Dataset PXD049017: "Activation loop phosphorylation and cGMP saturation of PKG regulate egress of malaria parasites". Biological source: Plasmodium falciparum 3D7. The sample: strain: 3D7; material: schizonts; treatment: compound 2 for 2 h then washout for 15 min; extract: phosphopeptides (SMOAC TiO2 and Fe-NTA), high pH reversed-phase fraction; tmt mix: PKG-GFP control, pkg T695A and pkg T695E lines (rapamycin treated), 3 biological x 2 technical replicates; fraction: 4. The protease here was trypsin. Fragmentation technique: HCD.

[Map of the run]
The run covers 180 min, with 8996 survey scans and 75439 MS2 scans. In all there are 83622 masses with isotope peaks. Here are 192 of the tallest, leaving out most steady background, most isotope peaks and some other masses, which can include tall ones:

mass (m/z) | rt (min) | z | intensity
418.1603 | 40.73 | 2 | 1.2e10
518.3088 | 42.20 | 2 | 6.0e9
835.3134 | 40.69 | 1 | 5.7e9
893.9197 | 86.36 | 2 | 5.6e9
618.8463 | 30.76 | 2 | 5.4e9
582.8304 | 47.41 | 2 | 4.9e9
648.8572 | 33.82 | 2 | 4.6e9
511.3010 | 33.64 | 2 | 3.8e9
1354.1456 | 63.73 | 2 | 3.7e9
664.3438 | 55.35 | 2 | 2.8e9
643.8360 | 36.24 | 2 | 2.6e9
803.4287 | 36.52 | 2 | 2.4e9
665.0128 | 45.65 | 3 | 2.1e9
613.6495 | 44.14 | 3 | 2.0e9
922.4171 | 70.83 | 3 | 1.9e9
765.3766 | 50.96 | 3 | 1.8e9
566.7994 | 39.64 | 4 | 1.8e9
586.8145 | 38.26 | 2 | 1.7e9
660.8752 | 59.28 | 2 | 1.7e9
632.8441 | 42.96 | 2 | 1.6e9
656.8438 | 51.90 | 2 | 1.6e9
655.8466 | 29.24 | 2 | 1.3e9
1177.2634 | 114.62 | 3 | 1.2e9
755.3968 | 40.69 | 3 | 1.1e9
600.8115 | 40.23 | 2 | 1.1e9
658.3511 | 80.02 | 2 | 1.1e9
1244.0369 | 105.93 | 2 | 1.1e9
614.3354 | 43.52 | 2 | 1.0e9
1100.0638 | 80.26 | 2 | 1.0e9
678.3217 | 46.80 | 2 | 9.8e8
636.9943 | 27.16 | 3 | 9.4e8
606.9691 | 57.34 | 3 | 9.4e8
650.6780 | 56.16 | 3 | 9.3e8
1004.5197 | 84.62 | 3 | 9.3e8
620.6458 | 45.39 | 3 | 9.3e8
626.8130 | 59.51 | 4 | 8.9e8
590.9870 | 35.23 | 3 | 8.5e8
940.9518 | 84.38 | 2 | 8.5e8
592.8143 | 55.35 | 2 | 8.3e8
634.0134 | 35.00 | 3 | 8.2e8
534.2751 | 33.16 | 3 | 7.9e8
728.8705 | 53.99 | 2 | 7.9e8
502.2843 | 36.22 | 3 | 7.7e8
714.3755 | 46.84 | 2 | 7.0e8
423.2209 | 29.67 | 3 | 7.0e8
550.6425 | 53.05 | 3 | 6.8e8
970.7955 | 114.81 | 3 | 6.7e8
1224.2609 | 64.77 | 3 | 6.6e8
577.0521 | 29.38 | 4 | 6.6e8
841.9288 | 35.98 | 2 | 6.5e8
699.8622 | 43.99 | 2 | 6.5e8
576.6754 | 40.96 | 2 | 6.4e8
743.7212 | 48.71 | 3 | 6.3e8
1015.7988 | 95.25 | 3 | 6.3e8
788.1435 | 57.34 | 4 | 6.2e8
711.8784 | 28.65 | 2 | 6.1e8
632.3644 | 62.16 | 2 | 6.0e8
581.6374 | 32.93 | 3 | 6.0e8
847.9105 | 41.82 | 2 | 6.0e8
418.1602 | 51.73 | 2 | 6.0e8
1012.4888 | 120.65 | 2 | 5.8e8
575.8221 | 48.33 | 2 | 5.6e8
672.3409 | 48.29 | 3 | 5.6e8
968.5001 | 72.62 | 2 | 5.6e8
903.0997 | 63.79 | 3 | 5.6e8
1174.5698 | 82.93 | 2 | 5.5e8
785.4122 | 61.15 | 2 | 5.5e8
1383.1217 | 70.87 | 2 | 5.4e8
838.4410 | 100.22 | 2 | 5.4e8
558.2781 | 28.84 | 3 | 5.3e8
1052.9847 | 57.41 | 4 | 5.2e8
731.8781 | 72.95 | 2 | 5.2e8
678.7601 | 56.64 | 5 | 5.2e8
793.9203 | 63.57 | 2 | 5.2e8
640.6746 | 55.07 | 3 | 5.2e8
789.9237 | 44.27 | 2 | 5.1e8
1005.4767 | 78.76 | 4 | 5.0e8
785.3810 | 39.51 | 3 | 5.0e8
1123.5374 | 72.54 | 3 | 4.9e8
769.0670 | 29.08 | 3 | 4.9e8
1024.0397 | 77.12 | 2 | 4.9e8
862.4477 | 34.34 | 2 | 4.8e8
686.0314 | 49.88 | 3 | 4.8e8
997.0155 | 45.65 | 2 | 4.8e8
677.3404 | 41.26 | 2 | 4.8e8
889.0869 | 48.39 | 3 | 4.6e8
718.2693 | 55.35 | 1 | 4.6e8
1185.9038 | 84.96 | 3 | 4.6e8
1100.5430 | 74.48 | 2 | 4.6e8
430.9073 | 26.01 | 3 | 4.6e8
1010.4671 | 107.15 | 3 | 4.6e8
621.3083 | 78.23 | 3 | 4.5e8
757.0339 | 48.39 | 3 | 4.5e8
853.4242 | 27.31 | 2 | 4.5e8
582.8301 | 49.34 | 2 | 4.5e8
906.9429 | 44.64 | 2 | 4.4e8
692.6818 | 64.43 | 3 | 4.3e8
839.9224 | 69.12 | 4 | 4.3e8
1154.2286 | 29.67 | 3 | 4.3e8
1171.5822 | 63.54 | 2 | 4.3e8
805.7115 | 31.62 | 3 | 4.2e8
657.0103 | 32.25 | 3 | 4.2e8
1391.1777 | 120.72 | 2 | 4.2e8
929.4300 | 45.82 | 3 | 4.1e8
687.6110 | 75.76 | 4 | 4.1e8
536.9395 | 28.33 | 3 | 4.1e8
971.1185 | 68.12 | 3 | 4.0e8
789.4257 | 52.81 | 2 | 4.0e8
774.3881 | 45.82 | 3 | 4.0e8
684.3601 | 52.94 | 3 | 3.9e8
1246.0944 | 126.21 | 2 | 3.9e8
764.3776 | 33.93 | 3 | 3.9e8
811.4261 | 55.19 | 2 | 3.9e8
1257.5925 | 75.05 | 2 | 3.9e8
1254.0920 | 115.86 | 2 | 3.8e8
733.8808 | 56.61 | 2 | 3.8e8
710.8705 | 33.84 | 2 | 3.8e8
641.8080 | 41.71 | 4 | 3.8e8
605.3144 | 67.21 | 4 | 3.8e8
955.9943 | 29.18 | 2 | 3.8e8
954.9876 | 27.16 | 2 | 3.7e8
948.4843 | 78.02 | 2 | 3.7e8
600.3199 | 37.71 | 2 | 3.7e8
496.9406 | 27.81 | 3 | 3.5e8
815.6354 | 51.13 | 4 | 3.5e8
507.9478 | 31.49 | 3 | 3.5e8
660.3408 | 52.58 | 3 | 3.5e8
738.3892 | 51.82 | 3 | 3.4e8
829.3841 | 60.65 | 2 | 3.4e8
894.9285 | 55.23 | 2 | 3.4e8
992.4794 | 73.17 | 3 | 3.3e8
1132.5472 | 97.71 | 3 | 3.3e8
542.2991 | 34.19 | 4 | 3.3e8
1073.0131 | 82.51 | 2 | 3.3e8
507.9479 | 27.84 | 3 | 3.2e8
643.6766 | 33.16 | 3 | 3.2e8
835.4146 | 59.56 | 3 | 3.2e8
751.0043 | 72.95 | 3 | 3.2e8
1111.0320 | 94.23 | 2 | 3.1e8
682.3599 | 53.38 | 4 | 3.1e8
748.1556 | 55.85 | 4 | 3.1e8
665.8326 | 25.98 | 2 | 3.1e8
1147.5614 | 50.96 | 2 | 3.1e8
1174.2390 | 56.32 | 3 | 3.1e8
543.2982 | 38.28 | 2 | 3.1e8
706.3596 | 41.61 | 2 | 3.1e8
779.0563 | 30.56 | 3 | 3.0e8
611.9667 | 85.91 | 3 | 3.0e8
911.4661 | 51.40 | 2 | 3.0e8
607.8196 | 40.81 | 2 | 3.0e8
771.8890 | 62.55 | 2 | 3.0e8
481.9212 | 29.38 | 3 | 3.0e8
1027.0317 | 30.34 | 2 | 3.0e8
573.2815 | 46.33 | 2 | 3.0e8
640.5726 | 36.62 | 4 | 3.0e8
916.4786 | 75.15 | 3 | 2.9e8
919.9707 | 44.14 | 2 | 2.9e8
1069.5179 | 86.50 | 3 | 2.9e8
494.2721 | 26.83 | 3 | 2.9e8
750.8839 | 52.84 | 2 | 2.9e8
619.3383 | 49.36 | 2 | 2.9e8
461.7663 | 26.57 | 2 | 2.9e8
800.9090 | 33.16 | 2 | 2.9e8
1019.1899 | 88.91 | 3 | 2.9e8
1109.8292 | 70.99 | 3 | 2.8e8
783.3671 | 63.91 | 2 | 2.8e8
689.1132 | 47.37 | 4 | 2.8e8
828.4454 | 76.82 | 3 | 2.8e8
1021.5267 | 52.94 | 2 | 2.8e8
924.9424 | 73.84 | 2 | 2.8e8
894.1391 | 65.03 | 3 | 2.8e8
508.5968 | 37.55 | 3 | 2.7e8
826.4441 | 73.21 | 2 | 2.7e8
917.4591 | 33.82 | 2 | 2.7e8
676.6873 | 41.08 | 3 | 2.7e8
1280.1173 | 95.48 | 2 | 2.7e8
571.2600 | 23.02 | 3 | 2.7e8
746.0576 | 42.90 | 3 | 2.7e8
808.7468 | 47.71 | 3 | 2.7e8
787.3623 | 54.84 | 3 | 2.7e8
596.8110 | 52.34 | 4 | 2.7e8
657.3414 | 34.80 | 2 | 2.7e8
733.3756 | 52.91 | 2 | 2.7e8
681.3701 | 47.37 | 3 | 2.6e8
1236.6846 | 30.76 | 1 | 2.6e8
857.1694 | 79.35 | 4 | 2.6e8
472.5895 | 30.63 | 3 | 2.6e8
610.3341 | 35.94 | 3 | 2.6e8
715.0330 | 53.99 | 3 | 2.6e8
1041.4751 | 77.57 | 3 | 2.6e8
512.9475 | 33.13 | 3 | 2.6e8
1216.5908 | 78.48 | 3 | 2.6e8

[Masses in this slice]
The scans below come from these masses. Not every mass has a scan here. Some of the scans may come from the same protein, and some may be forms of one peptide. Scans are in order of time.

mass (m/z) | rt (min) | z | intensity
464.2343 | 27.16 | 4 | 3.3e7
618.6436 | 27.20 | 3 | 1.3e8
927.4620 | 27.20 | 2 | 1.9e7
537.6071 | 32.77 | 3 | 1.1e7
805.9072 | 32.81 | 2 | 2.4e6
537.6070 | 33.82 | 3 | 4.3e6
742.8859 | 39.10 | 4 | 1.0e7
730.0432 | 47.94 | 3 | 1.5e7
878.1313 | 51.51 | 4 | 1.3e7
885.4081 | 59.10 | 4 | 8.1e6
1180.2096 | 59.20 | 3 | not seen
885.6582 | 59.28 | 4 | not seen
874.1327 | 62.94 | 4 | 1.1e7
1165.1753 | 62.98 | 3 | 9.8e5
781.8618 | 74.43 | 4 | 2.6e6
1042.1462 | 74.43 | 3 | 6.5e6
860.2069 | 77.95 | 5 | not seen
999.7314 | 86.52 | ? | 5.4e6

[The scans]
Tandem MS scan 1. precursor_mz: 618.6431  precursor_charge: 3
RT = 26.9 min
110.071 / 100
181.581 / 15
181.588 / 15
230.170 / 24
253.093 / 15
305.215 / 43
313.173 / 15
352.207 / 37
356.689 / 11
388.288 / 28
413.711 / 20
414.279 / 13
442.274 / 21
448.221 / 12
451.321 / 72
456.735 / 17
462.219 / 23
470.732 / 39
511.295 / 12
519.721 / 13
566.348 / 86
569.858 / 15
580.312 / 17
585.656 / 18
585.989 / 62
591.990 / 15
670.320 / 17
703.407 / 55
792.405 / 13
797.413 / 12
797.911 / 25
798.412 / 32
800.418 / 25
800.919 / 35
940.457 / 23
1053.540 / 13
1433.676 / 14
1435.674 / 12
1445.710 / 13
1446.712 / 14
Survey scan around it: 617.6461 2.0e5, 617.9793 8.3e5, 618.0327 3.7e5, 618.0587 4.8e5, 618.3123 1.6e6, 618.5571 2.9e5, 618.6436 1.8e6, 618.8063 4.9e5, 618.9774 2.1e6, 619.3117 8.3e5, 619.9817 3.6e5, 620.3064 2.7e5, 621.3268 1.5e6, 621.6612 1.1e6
Matches:
#1 [TMTpro]-HS[Phospho]NSNNLHDK[TMTpro] [strong]
#2 [TMTpro]-HSNS[Phospho]NNLHDK[TMTpro] [very weak]
The site of the modification is ambiguous.
Peaks accounted for, taking the likeliest candidate: y1 at 451.321 | y2 at 566.348 | y3 at 703.407 | y3++ at 352.207 | b1 at 442.274 | b6++ at 519.721 | b2-H3PO4 at 511.295 | b3-H3PO4++ at 313.173 | b4-H3PO4++ at 356.689 | b5-H3PO4++ at 413.711 | b6-H3PO4 at 940.457 | b6-H3PO4++ at 470.732 | b7-H3PO4 at 1053.540 | a1 at 414.279 | parent-H3PO4+++ at 585.989 | int HD at 253.093 | imm(H) at 110.071 | intact tag at 305.215

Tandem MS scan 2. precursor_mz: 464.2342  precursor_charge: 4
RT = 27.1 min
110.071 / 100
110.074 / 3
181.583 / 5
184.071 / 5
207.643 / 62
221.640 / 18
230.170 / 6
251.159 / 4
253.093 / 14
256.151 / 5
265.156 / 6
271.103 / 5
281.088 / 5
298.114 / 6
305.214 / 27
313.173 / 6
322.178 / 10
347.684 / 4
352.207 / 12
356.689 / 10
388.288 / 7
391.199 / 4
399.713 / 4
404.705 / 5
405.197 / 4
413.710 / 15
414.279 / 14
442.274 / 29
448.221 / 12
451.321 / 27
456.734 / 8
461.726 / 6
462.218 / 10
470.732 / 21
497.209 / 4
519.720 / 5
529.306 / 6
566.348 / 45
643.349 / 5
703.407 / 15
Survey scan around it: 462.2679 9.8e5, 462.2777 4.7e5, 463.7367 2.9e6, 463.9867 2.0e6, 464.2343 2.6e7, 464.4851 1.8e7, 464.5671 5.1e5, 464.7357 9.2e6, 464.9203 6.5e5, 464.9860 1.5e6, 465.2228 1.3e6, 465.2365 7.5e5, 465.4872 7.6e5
Same neutral mass as scan 1, at another charge and at about the same time. A modification may sit on another residue here, which would move the fragments between the two sites. Recurring here: that scan's b1, b6++, y1, y2, y3 and y3++.
Matches:
#1 [TMTpro]-HSNS[Phospho]NNLHDK[TMTpro] [very strong]
Peaks accounted for: y1 at 451.321 | y2 at 566.348 | y3 at 703.407 | y3++ at 352.207 | b1 at 442.274 | b1++ at 221.640 | b2 at 529.306 | b2++ at 265.156 | b3 at 643.349 | b3++ at 322.178 | b6++ at 519.720 | b2-H2O++ at 256.151 | b3-H2O++ at 313.173 | b4-H3PO4++ at 356.689 | b5-H3PO4++ at 413.710 | b6-H3PO4++ at 470.732 | a1 at 414.279 | int HD at 253.093 | imm(H) at 110.071 | intact tag at 305.214

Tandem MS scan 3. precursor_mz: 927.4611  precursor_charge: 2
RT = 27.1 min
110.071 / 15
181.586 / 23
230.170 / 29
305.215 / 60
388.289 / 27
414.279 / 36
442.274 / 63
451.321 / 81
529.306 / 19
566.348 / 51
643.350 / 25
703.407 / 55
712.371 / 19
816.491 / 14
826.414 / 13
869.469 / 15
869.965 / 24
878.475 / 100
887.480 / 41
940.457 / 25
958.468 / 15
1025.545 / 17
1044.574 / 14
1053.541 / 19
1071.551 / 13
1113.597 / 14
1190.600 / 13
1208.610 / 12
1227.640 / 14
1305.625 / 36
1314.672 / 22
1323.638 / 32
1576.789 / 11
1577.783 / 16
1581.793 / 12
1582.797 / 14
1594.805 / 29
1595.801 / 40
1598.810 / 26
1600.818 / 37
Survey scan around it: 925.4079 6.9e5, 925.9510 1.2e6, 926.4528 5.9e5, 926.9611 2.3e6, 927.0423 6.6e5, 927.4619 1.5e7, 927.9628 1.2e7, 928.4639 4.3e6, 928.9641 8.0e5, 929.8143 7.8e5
The same neutral mass as scan 2, in a different charge state and at about the same time. The peaks in common include scan 2's b1, b2, b3, y1, y2 and y3.
Matches:
#1 [TMTpro]-HSNS[Phospho]NNLHDK[TMTpro] [very strong]
Peaks accounted for: y1 at 451.321 | y2 at 566.348 | y3 at 703.407 | y4 at 816.491 | y6 at 1044.574 | b1 at 442.274 | b2 at 529.306 | b3 at 643.350 | y7-H3PO4 at 1113.597 | y8-H3PO4 at 1227.640 | y9-H3PO4 at 1314.672 | b4-H3PO4 at 712.371 | b5-H3PO4 at 826.414 | b6-H3PO4 at 940.457 | b7-H3PO4 at 1053.541 | b8-H3PO4 at 1190.600 | b9-H3PO4 at 1305.625 | a1 at 414.279 | parent-H3PO4++ at 878.475 | imm(H) at 110.071 | intact tag at 305.215

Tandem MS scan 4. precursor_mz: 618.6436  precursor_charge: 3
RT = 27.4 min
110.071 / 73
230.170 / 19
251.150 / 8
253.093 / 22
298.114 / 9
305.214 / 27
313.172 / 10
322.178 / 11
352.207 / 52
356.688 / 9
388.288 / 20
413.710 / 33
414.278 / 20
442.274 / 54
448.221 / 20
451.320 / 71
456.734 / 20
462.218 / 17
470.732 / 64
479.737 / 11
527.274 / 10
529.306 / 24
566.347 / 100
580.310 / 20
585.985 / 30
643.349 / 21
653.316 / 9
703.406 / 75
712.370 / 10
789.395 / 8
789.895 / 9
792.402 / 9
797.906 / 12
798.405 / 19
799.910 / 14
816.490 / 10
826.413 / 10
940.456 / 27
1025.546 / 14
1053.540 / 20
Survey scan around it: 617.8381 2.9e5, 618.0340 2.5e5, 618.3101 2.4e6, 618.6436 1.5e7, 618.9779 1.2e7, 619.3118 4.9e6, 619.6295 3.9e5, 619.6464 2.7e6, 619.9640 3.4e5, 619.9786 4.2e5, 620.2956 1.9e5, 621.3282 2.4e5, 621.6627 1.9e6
Same neutral mass as scan 2, at another charge and at about the same time. Shared peaks include scan 2's b1, b2, b3, b3++, y1, y2, y3 and y3++.
Matches:
#1 [TMTpro]-HSNS[Phospho]NNLHDK[TMTpro] [very strong]
Peaks accounted for: y1 at 451.320 | y2 at 566.347 | y3 at 703.406 | y3++ at 352.207 | y4 at 816.490 | b1 at 442.274 | b2 at 529.306 | b3 at 643.349 | b3++ at 322.178 | b3-H2O++ at 313.172 | b4-H3PO4 at 712.370 | b4-H3PO4++ at 356.688 | b5-H3PO4 at 826.413 | b5-H3PO4++ at 413.710 | b6-H3PO4 at 940.456 | b6-H3PO4++ at 470.732 | b7-H3PO4 at 1053.540 | b7-H3PO4++ at 527.274 | b9-H3PO4++ at 653.316 | a1 at 414.278 | parent-H3PO4+++ at 585.985 | int LH at 251.150 | int HD at 253.093 | imm(H) at 110.071 | intact tag at 305.214

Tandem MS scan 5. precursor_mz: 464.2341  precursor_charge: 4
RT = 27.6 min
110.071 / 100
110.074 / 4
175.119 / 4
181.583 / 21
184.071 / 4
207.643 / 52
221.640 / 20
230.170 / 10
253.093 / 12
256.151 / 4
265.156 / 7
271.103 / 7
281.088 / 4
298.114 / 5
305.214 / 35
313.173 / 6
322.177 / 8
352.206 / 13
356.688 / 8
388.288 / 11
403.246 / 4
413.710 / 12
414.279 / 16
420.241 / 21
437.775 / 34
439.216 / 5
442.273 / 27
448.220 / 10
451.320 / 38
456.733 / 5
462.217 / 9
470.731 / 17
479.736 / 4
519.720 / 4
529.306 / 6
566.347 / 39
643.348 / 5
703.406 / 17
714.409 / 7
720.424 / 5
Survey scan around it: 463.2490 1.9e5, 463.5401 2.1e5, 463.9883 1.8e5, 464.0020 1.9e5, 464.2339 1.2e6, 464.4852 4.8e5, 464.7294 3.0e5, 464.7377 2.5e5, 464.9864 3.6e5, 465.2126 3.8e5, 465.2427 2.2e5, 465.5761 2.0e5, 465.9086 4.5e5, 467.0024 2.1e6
The same neutral mass as scan 1, in a different charge state. A modification may sit on another residue here, which would move the fragments between the two sites. The peaks in common include that scan's b1, b6++, y1, y2, y3 and y3++.
Matches:
#1 [TMTpro]-HSNS[Phospho]NNLHDK[TMTpro] [very strong]
Peaks accounted for: y1 at 451.320 | y2 at 566.347 | y3 at 703.406 | y3++ at 352.206 | b1 at 442.273 | b1++ at 221.640 | b2 at 529.306 | b2++ at 265.156 | b3 at 643.348 | b3++ at 322.177 | b6++ at 519.720 | b2-H2O++ at 256.151 | b3-H2O++ at 313.173 | b4-H3PO4++ at 356.688 | b5-H3PO4++ at 413.710 | b6-H3PO4++ at 470.731 | a1 at 414.279 | int HD at 253.093 | imm(H) at 110.071 | intact tag at 305.214

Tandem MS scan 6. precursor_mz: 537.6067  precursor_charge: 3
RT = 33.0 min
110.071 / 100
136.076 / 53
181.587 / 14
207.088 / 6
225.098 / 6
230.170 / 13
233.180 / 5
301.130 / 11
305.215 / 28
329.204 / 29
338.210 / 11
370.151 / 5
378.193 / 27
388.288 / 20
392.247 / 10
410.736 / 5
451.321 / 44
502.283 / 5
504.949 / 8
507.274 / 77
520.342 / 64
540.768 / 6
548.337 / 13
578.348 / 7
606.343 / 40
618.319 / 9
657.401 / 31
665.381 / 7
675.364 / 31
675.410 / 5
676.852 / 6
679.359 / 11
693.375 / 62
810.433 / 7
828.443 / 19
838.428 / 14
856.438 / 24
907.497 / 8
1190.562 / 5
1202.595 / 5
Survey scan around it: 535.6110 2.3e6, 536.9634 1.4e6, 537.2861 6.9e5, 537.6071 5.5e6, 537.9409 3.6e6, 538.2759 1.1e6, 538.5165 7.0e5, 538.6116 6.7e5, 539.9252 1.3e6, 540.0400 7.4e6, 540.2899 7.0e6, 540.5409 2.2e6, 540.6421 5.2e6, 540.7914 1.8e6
Matches:
#1 [TMTpro]-SDVSYHS[Phospho]K[TMTpro] [very strong]
Peaks accounted for: y1 at 451.321 | y2 at 618.319 | y3++ at 378.193 | b1 at 392.247 | b2 at 507.274 | b3 at 606.343 | b4 at 693.375 | b5 at 856.438 | y2-H3PO4 at 520.342 | y3-H3PO4 at 657.401 | y3-H3PO4++ at 329.204 | y4-H3PO4++ at 410.736 | y5-H3PO4 at 907.497 | b4-H2O at 675.364 | b5-H2O at 838.428 | a3 at 578.348 | a4 at 665.381 | a5 at 828.443 | parent-H3PO4+++ at 504.949 | int YH at 301.130 | imm(H) at 110.071 | imm(Y) at 136.076 | intact tag at 305.215

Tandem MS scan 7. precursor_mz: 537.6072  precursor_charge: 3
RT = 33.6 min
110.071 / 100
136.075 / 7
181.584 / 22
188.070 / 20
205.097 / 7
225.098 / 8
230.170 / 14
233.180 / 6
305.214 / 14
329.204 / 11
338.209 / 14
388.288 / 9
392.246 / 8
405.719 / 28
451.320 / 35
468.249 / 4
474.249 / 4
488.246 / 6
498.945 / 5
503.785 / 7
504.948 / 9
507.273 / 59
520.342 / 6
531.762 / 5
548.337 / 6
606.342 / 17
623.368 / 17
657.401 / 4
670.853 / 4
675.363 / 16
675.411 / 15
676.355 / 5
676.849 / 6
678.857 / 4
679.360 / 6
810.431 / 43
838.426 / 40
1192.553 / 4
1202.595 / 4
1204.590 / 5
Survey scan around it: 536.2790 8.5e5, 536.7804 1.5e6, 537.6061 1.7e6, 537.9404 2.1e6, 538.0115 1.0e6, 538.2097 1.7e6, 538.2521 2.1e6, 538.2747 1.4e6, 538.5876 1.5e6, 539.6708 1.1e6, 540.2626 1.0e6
Same precursor as scan 6. A modification may sit on another residue here, which would move the fragments between the two sites. The peaks in common include scan 6's b1, b2, b3 and y1.
Matches:
#1 [TMTpro]-SDVS[Phospho]YHSK[TMTpro] [very strong]
Peaks accounted for: y1 at 451.320 | y3 at 675.411 | y3++ at 338.209 | b1 at 392.246 | b2 at 507.273 | b3 at 606.342 | y2-H2O at 520.342 | y3-H2O at 657.401 | y3-H2O++ at 329.204 | y6-H3PO4++ at 503.785 | b4-H3PO4 at 675.363 | b5-H3PO4 at 838.426 | b6-H3PO4++ at 488.246 | b7-H3PO4++ at 531.762 | parent-H3PO4+++ at 504.948 | int HS at 225.098 | imm(H) at 110.071 | imm(Y) at 136.075 | intact tag at 305.214

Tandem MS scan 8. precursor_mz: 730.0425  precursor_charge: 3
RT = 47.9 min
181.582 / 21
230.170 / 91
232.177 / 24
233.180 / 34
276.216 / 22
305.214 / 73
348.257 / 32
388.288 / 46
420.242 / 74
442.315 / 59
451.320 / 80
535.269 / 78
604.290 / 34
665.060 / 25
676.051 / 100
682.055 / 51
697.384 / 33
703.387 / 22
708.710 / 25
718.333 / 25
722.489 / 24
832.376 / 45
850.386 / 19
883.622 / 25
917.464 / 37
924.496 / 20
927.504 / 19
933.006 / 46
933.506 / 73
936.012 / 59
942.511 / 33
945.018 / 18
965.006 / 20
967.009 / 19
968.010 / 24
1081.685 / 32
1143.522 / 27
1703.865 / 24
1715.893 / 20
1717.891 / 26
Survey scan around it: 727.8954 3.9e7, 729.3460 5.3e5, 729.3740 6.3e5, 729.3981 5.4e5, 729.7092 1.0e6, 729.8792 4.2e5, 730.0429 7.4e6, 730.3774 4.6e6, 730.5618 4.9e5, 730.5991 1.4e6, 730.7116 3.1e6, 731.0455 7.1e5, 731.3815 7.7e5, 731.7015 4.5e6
Matches:
#1 [TMTpro]-DDS[Phospho]NNIM[Oxidation]DK[TMTpro]K[TMTpro] [very strong]
Peaks accounted for: y1 at 451.320 | y2 at 883.622 | y2++ at 442.315 | b1 at 420.242 | b2 at 535.269 | y4-CH4SO at 1081.685 | b3-H3PO4 at 604.290 | b4-H3PO4 at 718.333 | b5-H3PO4 at 832.376 | parent-H3PO4+++ at 697.384 | parent-CH4SO+++ at 708.710 | intact tag at 305.214

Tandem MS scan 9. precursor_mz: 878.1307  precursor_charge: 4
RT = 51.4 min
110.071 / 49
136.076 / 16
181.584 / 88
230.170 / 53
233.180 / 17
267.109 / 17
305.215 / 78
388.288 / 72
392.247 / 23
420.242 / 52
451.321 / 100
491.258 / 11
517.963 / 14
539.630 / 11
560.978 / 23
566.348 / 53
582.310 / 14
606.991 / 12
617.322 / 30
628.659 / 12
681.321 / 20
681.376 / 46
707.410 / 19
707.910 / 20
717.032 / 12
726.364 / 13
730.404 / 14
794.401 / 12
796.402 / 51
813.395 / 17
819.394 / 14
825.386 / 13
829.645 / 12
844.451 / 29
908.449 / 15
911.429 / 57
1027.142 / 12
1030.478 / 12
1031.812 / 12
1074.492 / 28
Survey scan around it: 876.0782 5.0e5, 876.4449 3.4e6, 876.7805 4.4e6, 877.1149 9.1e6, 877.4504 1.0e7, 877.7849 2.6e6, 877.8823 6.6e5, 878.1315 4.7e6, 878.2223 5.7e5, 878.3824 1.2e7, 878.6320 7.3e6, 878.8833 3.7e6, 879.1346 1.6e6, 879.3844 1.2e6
Matches:
#1 [TMTpro]-DM[Oxidation]NINHK[TMTpro]HES[Phospho]S[Phospho]DNEYDDDDK[TMTpro] [very strong]
Peaks accounted for: y1 at 451.321 | y2 at 566.348 | y3 at 681.376 | y4 at 796.402 | y5 at 911.429 | y6 at 1074.492 | b1 at 420.242 | b3 at 681.321 | b4 at 794.401 | b5 at 908.449 | b3-CH4SO at 617.322 | b5-CH4SO at 844.451 | b7-H2O++ at 730.404 | a1 at 392.247 | int HE at 267.109 | imm(H) at 110.071 | imm(Y) at 136.076 | intact tag at 305.215

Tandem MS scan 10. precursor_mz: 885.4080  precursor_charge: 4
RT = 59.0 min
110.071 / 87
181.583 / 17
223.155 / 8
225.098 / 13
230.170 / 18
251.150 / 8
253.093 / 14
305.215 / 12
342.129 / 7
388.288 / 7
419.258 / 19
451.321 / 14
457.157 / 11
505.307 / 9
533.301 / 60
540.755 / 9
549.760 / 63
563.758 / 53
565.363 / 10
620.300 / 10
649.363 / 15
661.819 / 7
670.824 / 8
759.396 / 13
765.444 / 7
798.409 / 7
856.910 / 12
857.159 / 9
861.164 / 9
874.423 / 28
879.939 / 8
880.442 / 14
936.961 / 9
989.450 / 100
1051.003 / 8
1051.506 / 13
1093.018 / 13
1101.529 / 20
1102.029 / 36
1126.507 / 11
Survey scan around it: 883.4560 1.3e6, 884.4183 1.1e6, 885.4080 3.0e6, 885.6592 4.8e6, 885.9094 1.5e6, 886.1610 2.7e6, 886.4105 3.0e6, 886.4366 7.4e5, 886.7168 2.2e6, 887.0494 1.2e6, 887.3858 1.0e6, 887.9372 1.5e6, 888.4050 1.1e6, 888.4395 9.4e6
Matches:
#1 [TMTpro]-NNPEDDHITNNNYS[Phospho]NDVNRYAENK[TMTpro] [very strong]
Peaks accounted for: y1 at 451.321 | y2 at 565.363 | y4 at 765.444 | y8++ at 649.363 | b1 at 419.258 | b2 at 533.301 | b4 at 759.396 | b5 at 874.423 | b6 at 989.450 | b7 at 1126.507 | b7++ at 563.758 | b8++ at 620.300 | b9++ at 670.824 | y11-H3PO4++ at 798.409 | y12-H3PO4++ at 879.939 | y13-H3PO4++ at 936.961 | y15-H3PO4++ at 1051.003 | y16-H3PO4++ at 1101.529 | b9-H2O++ at 661.819 | a2 at 505.307 | int HI-CO at 223.155 | int DH-CO at 225.098 | int HI at 251.150 | int DH at 253.093 | int PED at 342.129 | int PEDD at 457.157 | imm(H) at 110.071 | intact tag at 305.215 | y12-H3PO4++ isotope at 880.442 | y15-H3PO4++ isotope at 1051.506 | y16-H3PO4++ isotope at 1102.029

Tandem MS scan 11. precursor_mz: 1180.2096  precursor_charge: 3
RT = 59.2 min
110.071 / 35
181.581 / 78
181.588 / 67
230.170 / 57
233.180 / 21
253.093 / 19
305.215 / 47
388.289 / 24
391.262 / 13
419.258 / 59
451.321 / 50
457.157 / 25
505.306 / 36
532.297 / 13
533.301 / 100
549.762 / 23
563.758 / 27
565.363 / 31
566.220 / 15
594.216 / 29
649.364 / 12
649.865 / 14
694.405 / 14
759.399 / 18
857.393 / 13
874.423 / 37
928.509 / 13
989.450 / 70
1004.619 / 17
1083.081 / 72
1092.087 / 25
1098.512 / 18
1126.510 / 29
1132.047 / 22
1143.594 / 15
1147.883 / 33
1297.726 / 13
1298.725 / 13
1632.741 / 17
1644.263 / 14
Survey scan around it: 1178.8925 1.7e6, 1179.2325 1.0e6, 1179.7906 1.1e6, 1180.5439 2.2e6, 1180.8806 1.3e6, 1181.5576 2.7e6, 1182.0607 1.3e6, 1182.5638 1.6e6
Matches:
#1 [TMTpro]-NNPEDDHITNNNYS[Phospho]NDVNRYAENK[TMTpro] [weak]
#2 [TMTpro]-NNPEDDHIT[Phospho]NNNYSNDVNRYAENK[TMTpro] [very weak]
#3 [TMTpro]-NNPEDDHITNNNY[Phospho]SNDVNRYAENK[TMTpro] [very weak]
The site of the modification is ambiguous.
Peaks accounted for, taking the likeliest candidate: y1 at 451.321 | y2 at 565.363 | y3 at 694.405 | y5 at 928.509 | y8 at 1297.726 | y8++ at 649.364 | b1 at 419.258 | b2 at 533.301 | b4 at 759.399 | b5 at 874.423 | b6 at 989.450 | b7 at 1126.510 | b7++ at 563.758 | b5-NH3 at 857.393 | a1 at 391.262 | a2 at 505.306 | a7 at 1098.512 | int DH at 253.093 | int PEDD at 457.157 | int PEDDH at 594.216 | imm(H) at 110.071 | intact tag at 305.215 | y8++ isotope at 649.865 | y8 isotope at 1298.725

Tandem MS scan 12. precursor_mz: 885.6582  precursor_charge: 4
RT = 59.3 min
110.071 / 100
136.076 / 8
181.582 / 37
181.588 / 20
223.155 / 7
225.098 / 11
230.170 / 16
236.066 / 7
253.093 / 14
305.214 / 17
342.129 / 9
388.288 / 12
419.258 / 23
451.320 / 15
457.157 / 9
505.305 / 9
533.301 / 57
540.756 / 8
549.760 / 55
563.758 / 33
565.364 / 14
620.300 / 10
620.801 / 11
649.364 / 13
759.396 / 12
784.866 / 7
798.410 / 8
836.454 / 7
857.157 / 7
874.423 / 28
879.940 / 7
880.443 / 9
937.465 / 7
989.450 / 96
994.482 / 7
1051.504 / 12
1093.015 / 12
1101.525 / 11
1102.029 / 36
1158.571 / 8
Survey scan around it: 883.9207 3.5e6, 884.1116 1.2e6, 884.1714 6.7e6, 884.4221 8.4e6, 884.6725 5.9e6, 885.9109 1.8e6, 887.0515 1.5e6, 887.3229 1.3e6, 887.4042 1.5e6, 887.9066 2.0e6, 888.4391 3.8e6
Matches:
#1 [TMTpro]-NNPEDDHITNNNYS[Phospho]NDVNRYAENK[TMTpro] with an M+1 precursor [very strong]
Peaks accounted for: y1 at 451.320 | y2 at 565.364 | y8++ at 649.364 | b1 at 419.258 | b2 at 533.301 | b4 at 759.396 | b5 at 874.423 | b6 at 989.450 | b7++ at 563.758 | b8++ at 620.300 | b11++ at 784.866 | y11-H3PO4++ at 798.410 | y12-H3PO4++ at 879.940 | y16-H3PO4++ at 1101.525 | a2 at 505.305 | int DH-CO at 225.098 | int DH at 253.093 | int PED at 342.129 | int PEDD at 457.157 | imm(H) at 110.071 | imm(Y) at 136.076 | intact tag at 305.214 | b8++ isotope at 620.801 | y12-H3PO4++ isotope at 880.443 | y16-H3PO4++ isotope at 1102.029

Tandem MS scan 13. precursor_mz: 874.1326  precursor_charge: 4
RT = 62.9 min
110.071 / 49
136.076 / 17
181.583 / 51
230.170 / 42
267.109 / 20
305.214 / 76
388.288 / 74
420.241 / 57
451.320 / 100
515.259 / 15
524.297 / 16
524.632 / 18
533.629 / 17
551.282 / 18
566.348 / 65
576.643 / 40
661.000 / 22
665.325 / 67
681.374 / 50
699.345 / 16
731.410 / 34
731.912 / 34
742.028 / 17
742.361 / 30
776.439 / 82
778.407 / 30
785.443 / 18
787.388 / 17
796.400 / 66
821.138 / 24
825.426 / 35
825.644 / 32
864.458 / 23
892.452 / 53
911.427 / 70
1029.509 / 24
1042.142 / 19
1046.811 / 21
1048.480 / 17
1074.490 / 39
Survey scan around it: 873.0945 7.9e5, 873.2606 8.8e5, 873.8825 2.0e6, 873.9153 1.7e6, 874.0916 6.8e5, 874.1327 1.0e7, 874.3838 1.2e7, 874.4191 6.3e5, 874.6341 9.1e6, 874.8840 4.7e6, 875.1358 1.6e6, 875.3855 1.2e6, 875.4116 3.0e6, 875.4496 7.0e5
Against scan 9, this peptide measures about 15.99 Da lighter. Shared peaks include scan 9's b1, y1, y2, y3, y4, y5 and y6. Moved by the same mass: scan 9's b3 to 665.325, b4 to 778.407, b5 to 892.452.
Matches:
#1 [TMTpro]-DMNINHK[TMTpro]HES[Phospho]S[Phospho]DNEYDDDDK[TMTpro] [strong]
Peaks accounted for: y1 at 451.320 | y2 at 566.348 | y3 at 681.374 | y4 at 796.400 | y5 at 911.427 | y6 at 1074.490 | b1 at 420.241 | b2 at 551.282 | b3 at 665.325 | b4 at 778.407 | b5 at 892.452 | b6 at 1029.509 | b6++ at 515.259 | b7++ at 731.410 | b8+++ at 533.629 | b9++ at 864.458 | b9+++ at 576.643 | int HE at 267.109 | imm(H) at 110.071 | imm(Y) at 136.076 | intact tag at 305.214 | b7++ isotope at 731.912

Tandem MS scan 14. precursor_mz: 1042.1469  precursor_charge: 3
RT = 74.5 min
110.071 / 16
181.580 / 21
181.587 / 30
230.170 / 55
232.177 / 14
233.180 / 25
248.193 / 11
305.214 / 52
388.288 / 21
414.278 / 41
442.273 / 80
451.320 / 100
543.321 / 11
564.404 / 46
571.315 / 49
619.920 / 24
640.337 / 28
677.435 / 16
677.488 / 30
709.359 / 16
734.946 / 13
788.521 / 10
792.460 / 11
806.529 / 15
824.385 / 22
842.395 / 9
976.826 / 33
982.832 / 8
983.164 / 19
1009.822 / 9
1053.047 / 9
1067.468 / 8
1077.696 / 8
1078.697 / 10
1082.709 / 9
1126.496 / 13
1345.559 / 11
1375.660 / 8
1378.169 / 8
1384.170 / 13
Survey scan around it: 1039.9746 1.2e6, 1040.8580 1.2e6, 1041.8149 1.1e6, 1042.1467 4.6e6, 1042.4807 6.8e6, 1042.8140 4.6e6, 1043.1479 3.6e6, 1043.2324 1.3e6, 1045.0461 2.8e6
Matches:
#1 [TMTpro]-HESS[Phospho]DNEY[Phospho]DDDDK[TMTpro]EIIK[TMTpro] [very weak]
#2 [TMTpro]-HES[Phospho]SDNEY[Phospho]DDDDK[TMTpro]EIIK[TMTpro] [very weak]
#3 [TMTpro]-HES[Phospho]S[Phospho]DNEYDDDDK[TMTpro]EIIK[TMTpro] [very weak]
The site of the modification is ambiguous.
Peaks accounted for, taking the likeliest candidate: y1 at 451.320 | y2 at 564.404 | y3 at 677.488 | y4 at 806.529 | y5++ at 619.920 | y6++ at 677.435 | y7++ at 734.946 | y8++ at 792.460 | b1 at 442.273 | b2 at 571.315 | y4-H2O at 788.521 | b3-H2O at 640.337 | b5-H3PO4 at 842.395 | a1 at 414.278 | a2 at 543.321 | imm(H) at 110.071 | intact tag at 305.214

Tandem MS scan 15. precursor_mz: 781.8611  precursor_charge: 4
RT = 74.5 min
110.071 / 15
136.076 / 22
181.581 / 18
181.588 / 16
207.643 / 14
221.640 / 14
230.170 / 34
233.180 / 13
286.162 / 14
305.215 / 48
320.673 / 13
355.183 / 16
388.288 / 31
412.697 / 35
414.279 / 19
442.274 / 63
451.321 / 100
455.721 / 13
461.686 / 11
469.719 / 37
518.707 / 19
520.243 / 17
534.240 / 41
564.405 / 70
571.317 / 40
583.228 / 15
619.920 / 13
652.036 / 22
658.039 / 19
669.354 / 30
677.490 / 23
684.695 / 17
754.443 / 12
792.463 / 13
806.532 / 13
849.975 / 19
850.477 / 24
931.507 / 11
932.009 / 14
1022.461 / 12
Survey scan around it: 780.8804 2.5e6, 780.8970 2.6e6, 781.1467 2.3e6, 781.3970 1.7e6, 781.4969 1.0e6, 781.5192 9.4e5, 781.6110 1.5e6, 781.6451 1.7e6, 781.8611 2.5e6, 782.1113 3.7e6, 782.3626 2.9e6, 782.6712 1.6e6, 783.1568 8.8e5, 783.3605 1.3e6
Matches:
#1 [TMTpro]-HES[Phospho]S[Phospho]DNEYDDDDK[TMTpro]EIIK[TMTpro] [very strong]
Peaks accounted for: y1 at 451.321 | y2 at 564.405 | y3 at 677.490 | y4 at 806.532 | y5++ at 619.920 | y8++ at 792.463 | y9++ at 849.975 | y10++ at 931.507 | b1 at 442.274 | b1++ at 221.640 | b2 at 571.317 | b2++ at 286.162 | b3-H3PO4++ at 320.673 | b5-H3PO4++ at 461.686 | b6-H3PO4++ at 518.707 | b7-H3PO4++ at 583.228 | a1 at 414.279 | imm(H) at 110.071 | imm(Y) at 136.076 | intact tag at 305.215 | y9++ isotope at 850.477 | y10++ isotope at 932.009

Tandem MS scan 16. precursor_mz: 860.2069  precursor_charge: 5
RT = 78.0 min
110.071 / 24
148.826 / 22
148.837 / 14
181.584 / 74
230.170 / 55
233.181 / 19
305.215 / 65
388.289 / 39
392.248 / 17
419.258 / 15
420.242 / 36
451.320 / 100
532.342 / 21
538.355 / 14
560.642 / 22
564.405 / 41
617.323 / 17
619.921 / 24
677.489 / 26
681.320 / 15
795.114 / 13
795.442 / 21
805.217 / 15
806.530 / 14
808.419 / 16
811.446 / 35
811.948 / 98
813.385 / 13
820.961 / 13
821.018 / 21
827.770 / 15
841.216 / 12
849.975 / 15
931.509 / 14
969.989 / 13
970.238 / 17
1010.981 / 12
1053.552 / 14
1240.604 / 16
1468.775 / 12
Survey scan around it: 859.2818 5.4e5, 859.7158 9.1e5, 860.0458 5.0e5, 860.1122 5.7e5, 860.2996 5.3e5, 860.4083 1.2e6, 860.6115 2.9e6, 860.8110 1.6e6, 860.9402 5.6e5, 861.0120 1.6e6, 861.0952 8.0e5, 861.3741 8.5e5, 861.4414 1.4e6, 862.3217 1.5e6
Against scan 9, the neutral mass is about 787.50 Da heavier. Shared peaks include that scan's b1, b3 and y1.
Matches:
#1 [TMTpro]-DM[Oxidation]NINHK[TMTpro]HES[Phospho]S[Phospho]DNEYDDDDK[TMTpro]EIIK[TMTpro] [moderate]
Peaks accounted for: y1 at 451.320 | y2 at 564.405 | y3 at 677.489 | y4 at 806.530 | y5++ at 619.921 | y9++ at 849.975 | y10++ at 931.509 | b1 at 420.242 | b3 at 681.320 | b3-CH4SO at 617.323 | a1 at 392.248 | imm(H) at 110.071 | intact tag at 305.215

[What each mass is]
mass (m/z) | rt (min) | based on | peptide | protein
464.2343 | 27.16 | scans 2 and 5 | [TMTpro]-HSNS[Phospho]NNLHDK[TMTpro] | Uncharacterized protein (Q8IEJ4)
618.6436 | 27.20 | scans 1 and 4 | [TMTpro]-HSNS[Phospho]NNLHDK[TMTpro] | Uncharacterized protein (Q8IEJ4)
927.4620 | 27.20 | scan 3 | [TMTpro]-HSNS[Phospho]NNLHDK[TMTpro] | Uncharacterized protein (Q8IEJ4)
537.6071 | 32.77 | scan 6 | [TMTpro]-SDVSYHS[Phospho]K[TMTpro] | Uncharacterized protein (Q8IEJ4)
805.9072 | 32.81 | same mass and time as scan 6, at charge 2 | [TMTpro]-SDVSYHS[Phospho]K[TMTpro] | Uncharacterized protein (Q8IEJ4)
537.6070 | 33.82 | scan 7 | [TMTpro]-SDVS[Phospho]YHSK[TMTpro] | Uncharacterized protein (Q8IEJ4)
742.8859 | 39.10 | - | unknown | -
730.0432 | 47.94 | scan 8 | [TMTpro]-DDS[Phospho]NNIM[Oxidation]DK[TMTpro]K[TMTpro] | Uncharacterized protein (Q8IEJ4)
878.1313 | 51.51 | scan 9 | [TMTpro]-DM[Oxidation]NINHK[TMTpro]HES[Phospho]S[Phospho]DNEYDDDDK[TMTpro] | Uncharacterized protein (Q8IEJ4)
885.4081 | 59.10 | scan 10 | [TMTpro]-NNPEDDHITNNNYS[Phospho]NDVNRYAENK[TMTpro] | Uncharacterized protein (Q8IEJ4)
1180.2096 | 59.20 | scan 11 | [TMTpro]-NNPEDDHITNNNYS[Phospho]NDVNRYAENK[TMTpro] (site uncertain) | Uncharacterized protein (Q8IEJ4)
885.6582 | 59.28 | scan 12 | [TMTpro]-NNPEDDHITNNNYS[Phospho]NDVNRYAENK[TMTpro] with an M+1 precursor | Uncharacterized protein (Q8IEJ4)
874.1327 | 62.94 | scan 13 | [TMTpro]-DMNINHK[TMTpro]HES[Phospho]S[Phospho]DNEYDDDDK[TMTpro] | Uncharacterized protein (Q8IEJ4)
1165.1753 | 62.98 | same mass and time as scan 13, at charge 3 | [TMTpro]-DMNINHK[TMTpro]HES[Phospho]S[Phospho]DNEYDDDDK[TMTpro] | Uncharacterized protein (Q8IEJ4)
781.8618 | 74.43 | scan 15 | [TMTpro]-HES[Phospho]S[Phospho]DNEYDDDDK[TMTpro]EIIK[TMTpro] | Uncharacterized protein (Q8IEJ4)
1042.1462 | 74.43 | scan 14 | [TMTpro]-HESS[Phospho]DNEY[Phospho]DDDDK[TMTpro]EIIK[TMTpro] (site uncertain) | Uncharacterized protein (Q8IEJ4)
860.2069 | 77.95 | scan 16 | [TMTpro]-DM[Oxidation]NINHK[TMTpro]HES[Phospho]S[Phospho]DNEYDDDDK[TMTpro]EIIK[TMTpro] (uncertain) | Uncharacterized protein (Q8IEJ4), if the peptide is right
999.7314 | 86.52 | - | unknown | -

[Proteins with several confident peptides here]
- Scans 1, 2, 3, 4, 5, 6, 7, 8, 9, 10, 11, 12, 13, 14 and 15: 6 peptides of Uncharacterized protein (PF3D7_1312800, Q8IEJ4). These scans cover residues 1804-1811, 2042-2051, 2059-2082, 2150-2159 and 2195-2218 of its 2361 residues. Scan 16 may belong here too.